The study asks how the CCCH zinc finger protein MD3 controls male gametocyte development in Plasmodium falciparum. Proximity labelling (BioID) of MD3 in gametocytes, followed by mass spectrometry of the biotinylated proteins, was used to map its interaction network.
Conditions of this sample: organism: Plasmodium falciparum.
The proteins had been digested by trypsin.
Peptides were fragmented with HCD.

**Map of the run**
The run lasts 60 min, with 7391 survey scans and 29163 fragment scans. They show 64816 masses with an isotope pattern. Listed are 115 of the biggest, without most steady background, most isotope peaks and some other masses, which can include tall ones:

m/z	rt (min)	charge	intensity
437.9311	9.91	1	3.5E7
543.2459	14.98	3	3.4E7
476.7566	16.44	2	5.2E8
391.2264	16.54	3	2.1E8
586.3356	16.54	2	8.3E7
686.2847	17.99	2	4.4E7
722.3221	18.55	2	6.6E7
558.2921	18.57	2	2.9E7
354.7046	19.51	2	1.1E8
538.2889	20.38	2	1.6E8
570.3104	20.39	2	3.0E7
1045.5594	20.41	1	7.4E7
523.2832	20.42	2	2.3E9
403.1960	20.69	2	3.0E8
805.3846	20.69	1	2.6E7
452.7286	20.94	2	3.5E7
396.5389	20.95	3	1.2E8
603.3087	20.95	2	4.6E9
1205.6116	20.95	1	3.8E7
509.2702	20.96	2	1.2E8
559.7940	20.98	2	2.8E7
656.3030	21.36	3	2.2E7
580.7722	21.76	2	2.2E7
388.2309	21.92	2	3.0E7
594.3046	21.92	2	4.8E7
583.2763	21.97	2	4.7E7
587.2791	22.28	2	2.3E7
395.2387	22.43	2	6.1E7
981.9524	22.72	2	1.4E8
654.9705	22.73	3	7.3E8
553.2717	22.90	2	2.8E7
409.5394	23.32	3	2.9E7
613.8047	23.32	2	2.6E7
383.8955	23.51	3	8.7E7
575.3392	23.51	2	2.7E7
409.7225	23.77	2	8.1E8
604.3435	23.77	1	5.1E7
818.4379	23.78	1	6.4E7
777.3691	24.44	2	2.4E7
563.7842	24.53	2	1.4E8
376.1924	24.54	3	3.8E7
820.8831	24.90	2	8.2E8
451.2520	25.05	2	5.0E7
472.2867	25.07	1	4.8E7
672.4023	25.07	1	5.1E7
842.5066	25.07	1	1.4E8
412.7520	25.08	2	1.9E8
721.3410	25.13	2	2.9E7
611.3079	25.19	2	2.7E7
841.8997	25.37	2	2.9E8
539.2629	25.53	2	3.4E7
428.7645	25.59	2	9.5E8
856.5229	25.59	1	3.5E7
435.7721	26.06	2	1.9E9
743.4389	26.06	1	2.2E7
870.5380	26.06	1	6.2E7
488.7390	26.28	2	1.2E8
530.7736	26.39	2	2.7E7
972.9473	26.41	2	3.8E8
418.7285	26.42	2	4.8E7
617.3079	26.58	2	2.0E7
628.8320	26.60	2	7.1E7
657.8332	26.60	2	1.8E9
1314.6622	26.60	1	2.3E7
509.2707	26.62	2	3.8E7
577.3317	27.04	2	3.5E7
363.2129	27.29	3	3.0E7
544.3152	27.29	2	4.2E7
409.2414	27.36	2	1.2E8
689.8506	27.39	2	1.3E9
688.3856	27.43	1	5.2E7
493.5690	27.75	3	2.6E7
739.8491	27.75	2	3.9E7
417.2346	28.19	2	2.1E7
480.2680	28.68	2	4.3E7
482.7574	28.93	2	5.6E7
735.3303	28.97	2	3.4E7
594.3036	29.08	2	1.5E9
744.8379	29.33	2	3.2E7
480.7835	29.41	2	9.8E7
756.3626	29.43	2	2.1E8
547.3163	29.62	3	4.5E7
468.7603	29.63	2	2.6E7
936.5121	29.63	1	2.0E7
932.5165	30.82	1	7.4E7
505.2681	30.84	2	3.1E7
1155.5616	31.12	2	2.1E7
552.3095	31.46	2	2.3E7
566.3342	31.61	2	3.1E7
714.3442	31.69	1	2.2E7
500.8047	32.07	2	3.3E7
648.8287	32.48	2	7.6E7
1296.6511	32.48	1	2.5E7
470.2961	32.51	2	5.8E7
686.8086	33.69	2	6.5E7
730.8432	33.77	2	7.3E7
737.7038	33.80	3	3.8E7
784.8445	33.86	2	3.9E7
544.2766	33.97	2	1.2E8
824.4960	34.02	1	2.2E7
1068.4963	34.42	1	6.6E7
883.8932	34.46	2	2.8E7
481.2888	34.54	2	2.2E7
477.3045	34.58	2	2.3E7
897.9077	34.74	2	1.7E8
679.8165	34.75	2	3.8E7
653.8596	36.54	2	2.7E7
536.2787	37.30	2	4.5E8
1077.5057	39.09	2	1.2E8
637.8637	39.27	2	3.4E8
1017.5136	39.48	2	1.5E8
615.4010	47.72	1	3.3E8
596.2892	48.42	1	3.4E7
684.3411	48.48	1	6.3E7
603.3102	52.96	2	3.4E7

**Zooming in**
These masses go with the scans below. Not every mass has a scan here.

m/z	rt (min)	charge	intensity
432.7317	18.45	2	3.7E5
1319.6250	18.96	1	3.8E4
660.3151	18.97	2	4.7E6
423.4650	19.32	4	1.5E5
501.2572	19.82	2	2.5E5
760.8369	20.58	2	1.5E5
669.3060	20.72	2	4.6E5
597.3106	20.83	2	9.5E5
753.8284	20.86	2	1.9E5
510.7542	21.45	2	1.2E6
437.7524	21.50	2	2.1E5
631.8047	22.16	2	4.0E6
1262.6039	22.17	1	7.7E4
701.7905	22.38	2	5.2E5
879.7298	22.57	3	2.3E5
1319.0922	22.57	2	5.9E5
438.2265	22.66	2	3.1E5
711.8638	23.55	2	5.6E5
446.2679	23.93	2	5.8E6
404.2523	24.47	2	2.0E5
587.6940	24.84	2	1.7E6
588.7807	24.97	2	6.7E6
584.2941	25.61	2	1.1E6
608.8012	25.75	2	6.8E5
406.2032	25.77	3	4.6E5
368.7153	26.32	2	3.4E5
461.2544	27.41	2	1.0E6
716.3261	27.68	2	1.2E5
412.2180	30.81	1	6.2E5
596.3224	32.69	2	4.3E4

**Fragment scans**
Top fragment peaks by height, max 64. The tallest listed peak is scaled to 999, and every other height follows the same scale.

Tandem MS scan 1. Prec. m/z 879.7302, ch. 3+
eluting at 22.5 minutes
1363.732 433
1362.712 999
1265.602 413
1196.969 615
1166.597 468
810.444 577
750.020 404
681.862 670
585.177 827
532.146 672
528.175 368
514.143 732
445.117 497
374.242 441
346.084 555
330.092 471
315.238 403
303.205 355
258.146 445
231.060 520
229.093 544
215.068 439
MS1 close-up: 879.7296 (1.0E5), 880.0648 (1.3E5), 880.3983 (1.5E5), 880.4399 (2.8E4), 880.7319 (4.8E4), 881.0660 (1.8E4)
Ions assigned: 215.068: b_2 | 229.093: int. NN | 231.060: int. DD | 258.146: int. SAV | 330.092: b_3 | 374.242: y_3 | 445.117: b_4 | 514.143: b_5-H2O | 532.146: b_5 | 585.177: b_6-H2O | 681.862: y_12++ | 810.444: y_7 | 1166.597: y_10 | 1362.712: y_12
Rank 1: (ac)-GDDDSAVNNNGSSPVNNQGEHIQVK (90%)

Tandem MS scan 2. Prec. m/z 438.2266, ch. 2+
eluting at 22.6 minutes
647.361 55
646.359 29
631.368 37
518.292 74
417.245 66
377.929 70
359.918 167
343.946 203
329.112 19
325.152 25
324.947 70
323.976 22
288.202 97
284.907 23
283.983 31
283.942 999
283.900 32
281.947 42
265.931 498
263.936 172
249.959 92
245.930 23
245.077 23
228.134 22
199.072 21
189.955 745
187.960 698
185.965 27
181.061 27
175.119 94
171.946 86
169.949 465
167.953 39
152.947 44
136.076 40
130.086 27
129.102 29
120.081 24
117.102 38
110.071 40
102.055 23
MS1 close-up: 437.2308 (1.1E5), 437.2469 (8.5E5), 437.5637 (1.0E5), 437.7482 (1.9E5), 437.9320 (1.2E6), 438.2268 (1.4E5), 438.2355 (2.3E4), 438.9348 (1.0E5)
Ions assigned: 102.055: immonium E | 175.119: y_1 | 245.077: b_2 | 288.202: y_2 | 417.245: y_3 | 518.292: y_4
Rank 1: DEITELR (55%); or EDITEIR (5%); or EDLTEIR (5%)

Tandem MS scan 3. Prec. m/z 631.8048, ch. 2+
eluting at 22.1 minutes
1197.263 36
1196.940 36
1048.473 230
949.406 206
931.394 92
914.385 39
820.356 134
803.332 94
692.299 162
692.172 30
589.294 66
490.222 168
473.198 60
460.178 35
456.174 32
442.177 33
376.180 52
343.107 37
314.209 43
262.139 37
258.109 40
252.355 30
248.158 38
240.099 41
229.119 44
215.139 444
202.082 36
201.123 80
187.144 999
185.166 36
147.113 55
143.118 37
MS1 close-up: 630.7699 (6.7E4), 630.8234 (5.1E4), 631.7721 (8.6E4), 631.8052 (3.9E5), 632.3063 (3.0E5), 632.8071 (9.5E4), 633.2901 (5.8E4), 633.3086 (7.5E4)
Ions assigned: 147.113: y_1 | 187.144: a_2 | 201.123: int. VE-CO | 215.139: b_2 | 229.119: int. VE | 240.099: int. EQ-H2O | 258.109: int. EQ | 262.139: y_2 | 314.209: b_3 | 376.180: y_3 | 473.198: y_4-NH3 | 490.222: y_4 | 589.294: y_5 | 692.299: y_6 | 803.332: y_7-NH3 | 820.356: y_7 | 931.394: y_8-H2O | 949.406: y_8 | 1048.473: y_9
Rank 1: TLVEQCVNNDK (99%)

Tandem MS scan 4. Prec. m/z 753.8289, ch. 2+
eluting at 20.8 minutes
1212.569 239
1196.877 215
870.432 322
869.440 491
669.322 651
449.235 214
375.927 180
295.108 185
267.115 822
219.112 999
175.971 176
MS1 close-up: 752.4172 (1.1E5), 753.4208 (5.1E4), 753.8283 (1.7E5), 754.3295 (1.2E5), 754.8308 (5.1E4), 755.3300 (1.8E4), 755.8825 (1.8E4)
Ions assigned: 267.115: a_2 | 295.108: b_2 | 449.235: y_4 | 669.322: y_6 | 869.440: y_8 | 1212.569: y_11
Rank 1: YMNNDSIGYNSTK (90%)

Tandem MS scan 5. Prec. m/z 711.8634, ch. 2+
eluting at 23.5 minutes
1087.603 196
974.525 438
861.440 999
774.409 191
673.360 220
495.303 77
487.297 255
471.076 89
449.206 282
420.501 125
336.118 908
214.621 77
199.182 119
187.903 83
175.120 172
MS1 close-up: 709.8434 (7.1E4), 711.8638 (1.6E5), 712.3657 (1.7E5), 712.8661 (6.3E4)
Ions assigned: 175.120: y_1 | 336.118: b_3 | 449.206: b_4 | 487.297: y_4 | 673.360: y_6 | 774.409: y_7 | 861.440: y_8 | 974.525: y_9 | 1087.603: y_10
Rank 1: DGYLISTGEPSKR (99%)

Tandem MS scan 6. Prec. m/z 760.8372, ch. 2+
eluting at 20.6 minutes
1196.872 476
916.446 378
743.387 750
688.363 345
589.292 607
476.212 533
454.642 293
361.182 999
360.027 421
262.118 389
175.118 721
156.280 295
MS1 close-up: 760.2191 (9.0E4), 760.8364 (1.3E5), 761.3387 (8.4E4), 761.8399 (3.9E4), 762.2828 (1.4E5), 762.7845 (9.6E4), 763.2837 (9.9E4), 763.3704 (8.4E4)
Ions assigned: 175.118: y_1 | 262.118: b_2 | 361.182: y_3 | 476.212: y_4 | 589.292: y_5 | 688.363: y_6 | 916.446: y_8
Rank 1: FNNNDNNVIDGER (99%)

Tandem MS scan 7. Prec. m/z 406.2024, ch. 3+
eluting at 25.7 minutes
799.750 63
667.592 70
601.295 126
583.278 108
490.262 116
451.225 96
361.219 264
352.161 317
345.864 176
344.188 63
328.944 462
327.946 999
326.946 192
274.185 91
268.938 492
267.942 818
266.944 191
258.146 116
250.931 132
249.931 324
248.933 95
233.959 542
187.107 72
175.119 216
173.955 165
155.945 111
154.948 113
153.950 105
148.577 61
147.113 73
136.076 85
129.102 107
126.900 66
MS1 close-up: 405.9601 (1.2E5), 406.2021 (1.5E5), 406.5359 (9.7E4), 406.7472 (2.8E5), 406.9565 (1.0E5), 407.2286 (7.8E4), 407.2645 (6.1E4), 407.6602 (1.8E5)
Ions assigned: 175.119: y_1 | 187.107: a_2 | 274.185: y_2 | 344.188: y_3-NH3 | 352.161: b_3 | 361.219: y_3 | 451.225: b_4 | 490.262: y_4 | 601.295: y_5-H2O
Rank 1: DVHVFEESVR (99%)

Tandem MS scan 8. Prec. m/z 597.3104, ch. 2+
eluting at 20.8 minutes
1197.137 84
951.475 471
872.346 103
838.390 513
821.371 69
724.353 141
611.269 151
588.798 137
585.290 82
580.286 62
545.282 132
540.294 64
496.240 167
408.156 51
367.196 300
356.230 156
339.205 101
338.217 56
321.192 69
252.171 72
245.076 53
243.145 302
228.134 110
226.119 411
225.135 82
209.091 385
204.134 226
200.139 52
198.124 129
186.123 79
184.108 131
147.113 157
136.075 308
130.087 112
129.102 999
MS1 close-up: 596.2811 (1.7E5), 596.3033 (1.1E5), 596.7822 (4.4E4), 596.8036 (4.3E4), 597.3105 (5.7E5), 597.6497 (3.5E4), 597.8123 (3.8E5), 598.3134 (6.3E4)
Ions assigned: 129.102: y_1-H2O | 130.087: y_1-NH3 | 136.075: immonium Y | 147.113: y_1 | 186.123: y_2-H2O | 200.139: int. IN-CO | 204.134: y_2 | 225.135: b_2-H2O | 226.119: b_2-NH3 | 228.134: int. IN | 243.145: b_2 | 245.076: int. DE | 338.217: b_3-H2O | 339.205: b_3-NH3 | 356.230: b_3 | 367.196: y_3 | 496.240: y_4 | 540.294: y_9++ | 588.798: precursor-NH3++ | 611.269: y_5 | 724.353: y_6 | 821.371: y_7-NH3 | 838.390: y_7 | 951.475: y_8
Rank 1: NKINLDEYGK (99%)

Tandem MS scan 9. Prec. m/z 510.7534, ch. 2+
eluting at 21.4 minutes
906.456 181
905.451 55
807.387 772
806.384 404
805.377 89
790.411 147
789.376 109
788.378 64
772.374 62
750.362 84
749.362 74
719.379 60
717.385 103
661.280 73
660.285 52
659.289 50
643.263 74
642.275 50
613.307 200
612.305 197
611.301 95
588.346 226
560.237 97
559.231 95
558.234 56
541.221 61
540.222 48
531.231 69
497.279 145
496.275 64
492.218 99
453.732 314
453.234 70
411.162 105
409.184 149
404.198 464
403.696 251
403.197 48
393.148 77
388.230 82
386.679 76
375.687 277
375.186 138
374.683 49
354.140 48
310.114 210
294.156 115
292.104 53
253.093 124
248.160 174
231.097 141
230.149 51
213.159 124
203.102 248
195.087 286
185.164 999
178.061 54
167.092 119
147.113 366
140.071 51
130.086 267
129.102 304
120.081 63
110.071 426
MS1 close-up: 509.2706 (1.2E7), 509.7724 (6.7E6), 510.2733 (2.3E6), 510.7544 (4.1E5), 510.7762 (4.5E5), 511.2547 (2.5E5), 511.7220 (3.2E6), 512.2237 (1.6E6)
Ions assigned: 129.102: y_1-H2O | 130.086: y_1-NH3 | 147.113: y_1 | 203.102: a_2 | 231.097: b_2 | 719.379: y_6 | 790.411: y_7
Rank 1: TEAAEQMLK (90%)

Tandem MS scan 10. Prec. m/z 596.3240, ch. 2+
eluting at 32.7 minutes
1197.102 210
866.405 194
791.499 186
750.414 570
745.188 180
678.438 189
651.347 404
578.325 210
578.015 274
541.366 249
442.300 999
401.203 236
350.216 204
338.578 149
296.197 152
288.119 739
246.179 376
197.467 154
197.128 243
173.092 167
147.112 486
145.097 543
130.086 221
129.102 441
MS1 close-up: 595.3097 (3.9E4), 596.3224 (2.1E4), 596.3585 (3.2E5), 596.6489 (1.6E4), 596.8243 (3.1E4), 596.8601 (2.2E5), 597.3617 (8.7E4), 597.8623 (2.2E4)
Ions assigned: nothing assigned
Rank 1: no peptide assigned
Several fragments fit a peptide of similar m/z: TADLLHVPVVK, charge 2, m/z 596.36; its peaks: 147.112: y_1 | 173.092: b_2 | 246.179: y_2 | 288.119: b_3 | 401.203: b_4 | 442.300: y_4 | 651.347: b_6 | 750.414: b_7

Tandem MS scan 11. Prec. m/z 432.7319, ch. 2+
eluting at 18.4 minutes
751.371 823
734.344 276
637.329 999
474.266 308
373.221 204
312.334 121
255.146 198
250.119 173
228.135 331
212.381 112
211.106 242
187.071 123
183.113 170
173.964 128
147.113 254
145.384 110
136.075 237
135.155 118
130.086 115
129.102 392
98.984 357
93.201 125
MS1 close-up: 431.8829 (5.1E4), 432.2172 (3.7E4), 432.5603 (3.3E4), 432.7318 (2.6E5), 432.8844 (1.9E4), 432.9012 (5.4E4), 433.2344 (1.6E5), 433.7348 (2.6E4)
Ions assigned: 136.075: immonium Y | 211.106: b_2-NH3 | 228.135: b_2 | 255.146: y_2-NH3 | 373.221: y_3 | 474.266: y_4 | 637.329: y_5 | 734.344: y_6-NH3 | 751.371: y_6
Rank 1: INYTTPR (95%)

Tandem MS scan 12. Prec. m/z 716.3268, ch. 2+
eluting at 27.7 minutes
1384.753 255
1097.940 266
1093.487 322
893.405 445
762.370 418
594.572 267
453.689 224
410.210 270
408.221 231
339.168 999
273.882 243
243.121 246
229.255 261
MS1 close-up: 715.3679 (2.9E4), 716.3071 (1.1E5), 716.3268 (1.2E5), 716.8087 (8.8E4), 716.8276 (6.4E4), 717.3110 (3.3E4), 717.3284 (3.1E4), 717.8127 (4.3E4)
Ions assigned: 339.168: b_3 | 410.210: b_4 | 762.370: y_7 | 893.405: y_8 | 1093.487: y_10
Rank 1: (pyro)-QVQAEMGQIDSDK (90%)

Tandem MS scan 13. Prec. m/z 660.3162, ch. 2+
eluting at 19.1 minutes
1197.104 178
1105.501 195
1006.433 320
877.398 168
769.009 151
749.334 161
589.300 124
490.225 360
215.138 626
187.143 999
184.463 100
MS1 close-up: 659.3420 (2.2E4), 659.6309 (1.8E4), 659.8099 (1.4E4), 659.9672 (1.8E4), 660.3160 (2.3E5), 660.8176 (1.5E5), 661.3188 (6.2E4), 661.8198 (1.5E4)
Compared with scan 3, this peptide measures about 57.02 Da heavier. The peaks in common include that scan's b_2, y_4 and y_5. Shifted by that mass: that scan's y_6 to 749.334, y_7 to 877.398, y_8 to 1006.433, y_9 to 1105.501.
Ions assigned: 187.143: a_2 | 215.138: b_2 | 490.225: y_4 | 589.300: y_5 | 749.334: y_6 | 877.398: y_7 | 1006.433: y_8 | 1105.501: y_9
Rank 1: TLVEQC(cam)VNNDK (99%)

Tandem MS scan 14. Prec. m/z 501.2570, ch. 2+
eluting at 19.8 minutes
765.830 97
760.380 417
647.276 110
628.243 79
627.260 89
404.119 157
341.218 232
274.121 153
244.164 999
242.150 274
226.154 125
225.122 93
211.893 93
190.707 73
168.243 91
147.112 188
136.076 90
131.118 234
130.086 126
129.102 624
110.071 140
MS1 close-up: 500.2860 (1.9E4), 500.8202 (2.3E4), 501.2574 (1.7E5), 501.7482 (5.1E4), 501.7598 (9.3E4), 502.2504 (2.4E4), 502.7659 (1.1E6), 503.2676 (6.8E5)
Ions assigned: 129.102: y_1-H2O | 130.086: y_1-NH3 | 147.112: y_1 | 225.122: b_2-NH3 | 226.154: y_2-H2O | 242.150: b_2 | 244.164: y_2 | 274.121: int. LC(cam) | 404.119: int. C(cam)QD | 647.276: y_5
Rank 1: IQLC(cam)QDPK (99%)

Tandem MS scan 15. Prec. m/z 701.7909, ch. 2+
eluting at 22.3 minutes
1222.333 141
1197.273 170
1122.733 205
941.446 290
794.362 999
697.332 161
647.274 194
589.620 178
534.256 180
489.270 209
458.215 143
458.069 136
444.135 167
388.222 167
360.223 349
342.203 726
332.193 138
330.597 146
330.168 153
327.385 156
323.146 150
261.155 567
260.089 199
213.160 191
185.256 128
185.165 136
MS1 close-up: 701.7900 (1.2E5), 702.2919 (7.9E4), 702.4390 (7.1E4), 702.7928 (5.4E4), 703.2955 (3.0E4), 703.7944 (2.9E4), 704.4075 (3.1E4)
Ions assigned: 260.089: b_3 | 261.155: y_2 | 332.193: y_3 | 444.135: b_5-H2O | 534.256: y_5 | 794.362: y_7 | 941.446: y_8
Rank 1: SGDSDFPYSDANK (99%)

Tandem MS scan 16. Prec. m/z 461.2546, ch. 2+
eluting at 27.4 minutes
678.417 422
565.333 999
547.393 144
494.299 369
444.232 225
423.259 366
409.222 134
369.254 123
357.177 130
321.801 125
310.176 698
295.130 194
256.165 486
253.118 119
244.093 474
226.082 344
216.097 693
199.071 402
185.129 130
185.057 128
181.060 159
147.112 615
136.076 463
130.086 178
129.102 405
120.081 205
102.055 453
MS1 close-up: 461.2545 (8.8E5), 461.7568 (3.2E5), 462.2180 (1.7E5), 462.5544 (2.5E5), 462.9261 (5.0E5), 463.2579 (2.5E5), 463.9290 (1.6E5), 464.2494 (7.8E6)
Ions assigned: 102.055: immonium E | 129.102: y_1-H2O | 130.086: y_1-NH3 | 136.076: immonium Y | 147.112: y_1 | 185.129: int. LA | 216.097: a_2 | 226.082: b_2-H2O | 244.093: b_2 | 256.165: int. LAA | 310.176: y_2 | 357.177: b_3 | 423.259: y_3 | 494.299: y_4 | 565.333: y_5 | 678.417: y_6
Rank 1: NELAALYK (99%)

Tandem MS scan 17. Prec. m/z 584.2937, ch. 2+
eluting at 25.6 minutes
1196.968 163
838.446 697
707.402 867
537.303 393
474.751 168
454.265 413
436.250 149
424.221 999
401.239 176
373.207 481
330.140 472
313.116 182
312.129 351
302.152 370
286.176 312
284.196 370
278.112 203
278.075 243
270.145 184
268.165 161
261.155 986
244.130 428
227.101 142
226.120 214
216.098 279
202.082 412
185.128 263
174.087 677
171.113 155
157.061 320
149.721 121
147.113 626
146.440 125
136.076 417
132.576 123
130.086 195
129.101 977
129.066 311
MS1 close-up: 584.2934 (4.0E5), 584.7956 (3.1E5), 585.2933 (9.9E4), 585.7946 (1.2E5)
Ions assigned: 129.101: y_1-H2O | 130.086: y_1-NH3 | 136.076: immonium Y | 147.113: y_1 | 171.113: int. GL | 174.087: a_2 | 202.082: b_2 | 216.098: int. SQ | 244.130: y_2-NH3 | 261.155: y_2 | 278.112: int. YN | 284.196: int. GLI | 302.152: int. MGL | 312.129: b_3-H2O | 313.116: b_3-NH3 | 330.140: b_3 | 424.221: y_3 | 537.303: y_4 | 707.402: y_6 | 838.446: y_7
Rank 1: NSQMGLIYNK (99%)

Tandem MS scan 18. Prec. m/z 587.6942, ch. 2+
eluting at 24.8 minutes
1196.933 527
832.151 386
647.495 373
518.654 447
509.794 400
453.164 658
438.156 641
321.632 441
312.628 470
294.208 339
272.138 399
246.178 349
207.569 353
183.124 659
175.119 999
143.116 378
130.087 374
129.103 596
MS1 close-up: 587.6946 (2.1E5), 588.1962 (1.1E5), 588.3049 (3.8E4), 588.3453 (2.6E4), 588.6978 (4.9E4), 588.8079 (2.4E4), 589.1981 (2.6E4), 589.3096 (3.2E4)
Ions assigned: nothing assigned
Rank 1: no confident match

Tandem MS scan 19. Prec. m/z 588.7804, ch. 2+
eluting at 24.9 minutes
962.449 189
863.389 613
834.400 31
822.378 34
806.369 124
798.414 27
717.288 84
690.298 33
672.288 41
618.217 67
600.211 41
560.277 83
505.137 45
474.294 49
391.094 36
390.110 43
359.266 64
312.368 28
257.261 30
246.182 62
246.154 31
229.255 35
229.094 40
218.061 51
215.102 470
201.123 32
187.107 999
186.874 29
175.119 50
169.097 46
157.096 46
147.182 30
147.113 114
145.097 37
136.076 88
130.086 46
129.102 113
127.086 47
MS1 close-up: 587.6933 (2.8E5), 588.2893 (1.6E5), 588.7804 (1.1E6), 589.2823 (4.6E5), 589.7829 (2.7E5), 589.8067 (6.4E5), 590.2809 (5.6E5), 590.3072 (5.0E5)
Ions assigned: 129.102: y_1-H2O | 130.086: y_1-NH3 | 147.113: y_1 | 157.096: int. VG | 187.107: a_2 | 215.102: b_2 | 218.061: int. GC(cam) | 246.182: y_2 | 359.266: y_3 | 390.110: int. GGC(cam)D | 391.094: int. C(cam)DD | 474.294: y_4 | 806.369: y_7 | 863.389: y_8 | 962.449: y_9
Rank 1: DVVGGC(cam)DDLVK (99%)

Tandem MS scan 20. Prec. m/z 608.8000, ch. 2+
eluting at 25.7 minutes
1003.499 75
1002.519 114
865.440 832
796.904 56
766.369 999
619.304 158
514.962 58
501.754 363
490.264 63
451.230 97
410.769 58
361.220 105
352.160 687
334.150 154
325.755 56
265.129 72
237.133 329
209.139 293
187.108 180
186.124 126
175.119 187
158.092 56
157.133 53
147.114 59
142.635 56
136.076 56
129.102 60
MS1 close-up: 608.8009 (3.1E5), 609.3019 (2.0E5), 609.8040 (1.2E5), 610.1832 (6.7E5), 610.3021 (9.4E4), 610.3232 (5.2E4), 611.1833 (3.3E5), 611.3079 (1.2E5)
The same neutral mass as scan 7, at another charge and at about the same time. Shared peaks include that scan's b_3, b_4, y_1, y_3 and y_4.
Ions assigned: 158.092: y_1-NH3 | 175.119: y_1 | 187.108: a_2 | 209.139: int. VH-CO | 237.133: int. VH | 334.150: b_3-H2O | 352.160: b_3 | 361.220: y_3 | 451.230: b_4 | 490.264: y_4 | 501.754: y_8++ | 619.304: y_5 | 766.369: y_6 | 865.440: y_7
Rank 1: DVHVFEESVR (99%)

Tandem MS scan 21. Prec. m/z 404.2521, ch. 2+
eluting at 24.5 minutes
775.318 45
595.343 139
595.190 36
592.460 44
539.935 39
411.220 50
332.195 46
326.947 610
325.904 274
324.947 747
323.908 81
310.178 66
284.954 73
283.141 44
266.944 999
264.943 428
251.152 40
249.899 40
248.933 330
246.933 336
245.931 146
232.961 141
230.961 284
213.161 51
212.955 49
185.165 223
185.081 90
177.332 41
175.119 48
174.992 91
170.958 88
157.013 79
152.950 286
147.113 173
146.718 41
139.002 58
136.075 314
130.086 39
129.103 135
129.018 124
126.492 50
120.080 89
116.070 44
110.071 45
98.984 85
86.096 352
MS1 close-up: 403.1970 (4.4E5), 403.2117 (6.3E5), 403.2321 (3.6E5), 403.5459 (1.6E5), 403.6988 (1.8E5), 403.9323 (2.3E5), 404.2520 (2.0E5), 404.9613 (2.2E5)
Ions assigned: 86.096: immonium L/I | 129.103: y_1-H2O | 130.086: y_1-NH3 | 136.075: immonium Y | 147.113: y_1 | 185.165: a_2 | 213.161: b_2 | 310.178: y_2 | 411.220: y_3 | 595.343: y_5
Rank 1: VILATYK (40%)

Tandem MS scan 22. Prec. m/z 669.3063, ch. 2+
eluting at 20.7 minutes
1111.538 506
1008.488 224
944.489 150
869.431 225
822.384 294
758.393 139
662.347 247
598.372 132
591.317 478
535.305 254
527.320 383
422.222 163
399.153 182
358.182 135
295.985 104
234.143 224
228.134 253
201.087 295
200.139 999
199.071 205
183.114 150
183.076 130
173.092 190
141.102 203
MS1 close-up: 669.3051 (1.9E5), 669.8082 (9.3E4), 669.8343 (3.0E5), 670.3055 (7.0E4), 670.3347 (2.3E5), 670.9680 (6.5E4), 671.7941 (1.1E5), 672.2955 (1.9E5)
Ions assigned: 173.092: a_2 | 183.076: b_2-H2O | 201.087: b_2 | 234.143: y_2 | 358.182: int. PIM(ox) | 399.153: b_4-H2O | 527.320: y_5-CH4SO | 591.317: y_5 | 662.347: y_6 | 822.384: y_7 | 944.489: y_9-CH4SO | 1008.488: y_9
Rank 1: EAESVC(cam)APIM(ox)SK (99%)

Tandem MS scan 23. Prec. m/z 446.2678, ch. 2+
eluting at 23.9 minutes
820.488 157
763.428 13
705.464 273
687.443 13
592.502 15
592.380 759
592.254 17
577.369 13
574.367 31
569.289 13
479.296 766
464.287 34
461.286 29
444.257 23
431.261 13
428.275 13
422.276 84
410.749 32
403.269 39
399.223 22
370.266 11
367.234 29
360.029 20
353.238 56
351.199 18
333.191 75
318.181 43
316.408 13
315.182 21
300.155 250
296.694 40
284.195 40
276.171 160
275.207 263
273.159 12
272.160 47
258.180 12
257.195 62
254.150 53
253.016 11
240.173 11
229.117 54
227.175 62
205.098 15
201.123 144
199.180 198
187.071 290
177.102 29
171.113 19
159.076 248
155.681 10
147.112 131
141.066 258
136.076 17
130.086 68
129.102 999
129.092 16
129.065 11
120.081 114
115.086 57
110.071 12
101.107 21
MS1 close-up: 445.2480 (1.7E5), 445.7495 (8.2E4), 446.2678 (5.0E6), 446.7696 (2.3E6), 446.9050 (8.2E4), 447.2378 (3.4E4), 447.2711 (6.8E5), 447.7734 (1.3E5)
Ions assigned: 101.107: immonium K | 120.081: immonium F | 129.102: y_1-H2O | 130.086: y_1-NH3 | 147.112: y_1 | 159.076: a_2 | 171.113: int. IG | 177.102: int. GF-CO | 187.071: b_2 | 199.180: int. II-CO | 201.123: int. DI-CO | 205.098: int. GF | 227.175: int. II | 229.117: int. DI | 257.195: y_2-H2O | 258.180: y_2-NH3 | 272.160: a_3 | 275.207: y_2 | 276.171: int. FK | 284.195: int. IIG | 296.694: y_5++ | 300.155: b_3 | 318.181: int. IGF | 333.191: int. GFK | 353.238: y_6++ | 399.223: int. DIIG | 410.749: y_7++ | 422.276: y_3 | 431.261: int. IIGF | 461.286: y_4-H2O | 479.296: y_4 | 592.380: y_5 | 705.464: y_6 | 820.488: y_7
Rank 1: ADIIGFKK (99%)

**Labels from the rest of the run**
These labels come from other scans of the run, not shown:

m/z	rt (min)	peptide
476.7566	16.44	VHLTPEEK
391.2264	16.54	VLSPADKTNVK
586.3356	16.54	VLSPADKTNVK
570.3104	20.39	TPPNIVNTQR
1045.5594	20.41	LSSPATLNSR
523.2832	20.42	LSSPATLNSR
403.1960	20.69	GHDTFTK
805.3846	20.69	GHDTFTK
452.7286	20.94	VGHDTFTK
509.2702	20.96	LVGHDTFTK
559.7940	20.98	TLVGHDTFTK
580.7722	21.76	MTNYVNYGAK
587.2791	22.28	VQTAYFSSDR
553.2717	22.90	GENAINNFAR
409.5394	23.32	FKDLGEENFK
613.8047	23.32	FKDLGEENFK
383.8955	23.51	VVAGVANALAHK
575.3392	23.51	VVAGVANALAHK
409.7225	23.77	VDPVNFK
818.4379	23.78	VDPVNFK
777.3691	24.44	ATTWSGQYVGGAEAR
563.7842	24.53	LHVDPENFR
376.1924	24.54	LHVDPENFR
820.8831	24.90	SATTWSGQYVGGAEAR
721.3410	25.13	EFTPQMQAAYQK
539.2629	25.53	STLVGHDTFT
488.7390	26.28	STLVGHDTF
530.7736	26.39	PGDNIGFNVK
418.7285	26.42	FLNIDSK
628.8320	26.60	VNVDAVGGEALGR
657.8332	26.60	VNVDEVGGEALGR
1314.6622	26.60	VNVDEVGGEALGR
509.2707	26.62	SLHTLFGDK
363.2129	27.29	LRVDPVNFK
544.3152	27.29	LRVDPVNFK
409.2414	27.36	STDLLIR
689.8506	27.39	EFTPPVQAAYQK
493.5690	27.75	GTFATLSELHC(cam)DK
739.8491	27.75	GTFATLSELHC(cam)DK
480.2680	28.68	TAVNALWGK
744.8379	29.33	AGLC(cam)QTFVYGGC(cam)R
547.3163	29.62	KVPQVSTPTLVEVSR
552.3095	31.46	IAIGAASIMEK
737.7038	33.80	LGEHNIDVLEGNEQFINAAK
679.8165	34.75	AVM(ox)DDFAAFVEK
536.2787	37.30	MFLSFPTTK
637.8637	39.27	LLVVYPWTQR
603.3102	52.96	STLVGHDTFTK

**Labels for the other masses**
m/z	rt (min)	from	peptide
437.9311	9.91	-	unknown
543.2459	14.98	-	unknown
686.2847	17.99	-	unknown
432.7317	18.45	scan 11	INYTTPR
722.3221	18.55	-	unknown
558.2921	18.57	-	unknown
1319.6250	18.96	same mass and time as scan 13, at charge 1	TLVEQC(cam)VNNDK
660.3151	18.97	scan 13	TLVEQC(cam)VNNDK
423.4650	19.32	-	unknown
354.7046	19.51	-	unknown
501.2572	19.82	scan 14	IQLC(cam)QDPK
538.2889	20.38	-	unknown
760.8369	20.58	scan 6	FNNNDNNVIDGER
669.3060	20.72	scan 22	EAESVC(cam)APIM(ox)SK
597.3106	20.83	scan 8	NKINLDEYGK
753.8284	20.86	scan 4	YMNNDSIGYNSTK
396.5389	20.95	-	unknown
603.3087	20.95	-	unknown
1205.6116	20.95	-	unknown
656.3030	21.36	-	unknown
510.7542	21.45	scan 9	TEAAEQMLK
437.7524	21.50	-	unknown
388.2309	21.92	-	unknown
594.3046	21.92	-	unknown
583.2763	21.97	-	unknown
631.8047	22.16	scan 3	TLVEQCVNNDK
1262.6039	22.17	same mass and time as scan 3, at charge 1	TLVEQCVNNDK
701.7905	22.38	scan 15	SGDSDFPYSDANK
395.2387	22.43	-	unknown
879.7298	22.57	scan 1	(ac)-GDDDSAVNNNGSSPVNNQGEHIQVK
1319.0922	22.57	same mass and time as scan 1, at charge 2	(ac)-GDDDSAVNNNGSSPVNNQGEHIQVK
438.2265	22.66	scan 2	DEITELR (uncertain)
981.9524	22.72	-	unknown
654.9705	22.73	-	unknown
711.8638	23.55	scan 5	DGYLISTGEPSKR
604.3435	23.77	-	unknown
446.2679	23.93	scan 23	ADIIGFKK
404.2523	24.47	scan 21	VILATYK (only a guess)
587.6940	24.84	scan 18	unknown
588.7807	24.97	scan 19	DVVGGC(cam)DDLVK
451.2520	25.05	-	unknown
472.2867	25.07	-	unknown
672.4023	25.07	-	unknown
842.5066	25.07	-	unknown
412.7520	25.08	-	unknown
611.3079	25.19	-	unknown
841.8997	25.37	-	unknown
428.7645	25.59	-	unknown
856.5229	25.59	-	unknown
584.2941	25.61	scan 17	NSQMGLIYNK
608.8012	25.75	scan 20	DVHVFEESVR
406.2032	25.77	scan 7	DVHVFEESVR
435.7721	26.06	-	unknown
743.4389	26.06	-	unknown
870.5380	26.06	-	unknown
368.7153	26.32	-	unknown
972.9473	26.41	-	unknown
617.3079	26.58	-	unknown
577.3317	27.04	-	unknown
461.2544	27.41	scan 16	NELAALYK
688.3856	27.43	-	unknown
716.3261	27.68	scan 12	(pyro)-QVQAEMGQIDSDK
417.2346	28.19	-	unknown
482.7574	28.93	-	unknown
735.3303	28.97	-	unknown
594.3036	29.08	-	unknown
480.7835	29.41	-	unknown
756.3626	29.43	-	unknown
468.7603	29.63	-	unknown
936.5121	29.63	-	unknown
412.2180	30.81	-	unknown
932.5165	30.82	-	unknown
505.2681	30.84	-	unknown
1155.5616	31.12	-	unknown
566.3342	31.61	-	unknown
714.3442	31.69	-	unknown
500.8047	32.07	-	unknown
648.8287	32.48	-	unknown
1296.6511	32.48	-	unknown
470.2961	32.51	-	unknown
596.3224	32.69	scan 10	unknown
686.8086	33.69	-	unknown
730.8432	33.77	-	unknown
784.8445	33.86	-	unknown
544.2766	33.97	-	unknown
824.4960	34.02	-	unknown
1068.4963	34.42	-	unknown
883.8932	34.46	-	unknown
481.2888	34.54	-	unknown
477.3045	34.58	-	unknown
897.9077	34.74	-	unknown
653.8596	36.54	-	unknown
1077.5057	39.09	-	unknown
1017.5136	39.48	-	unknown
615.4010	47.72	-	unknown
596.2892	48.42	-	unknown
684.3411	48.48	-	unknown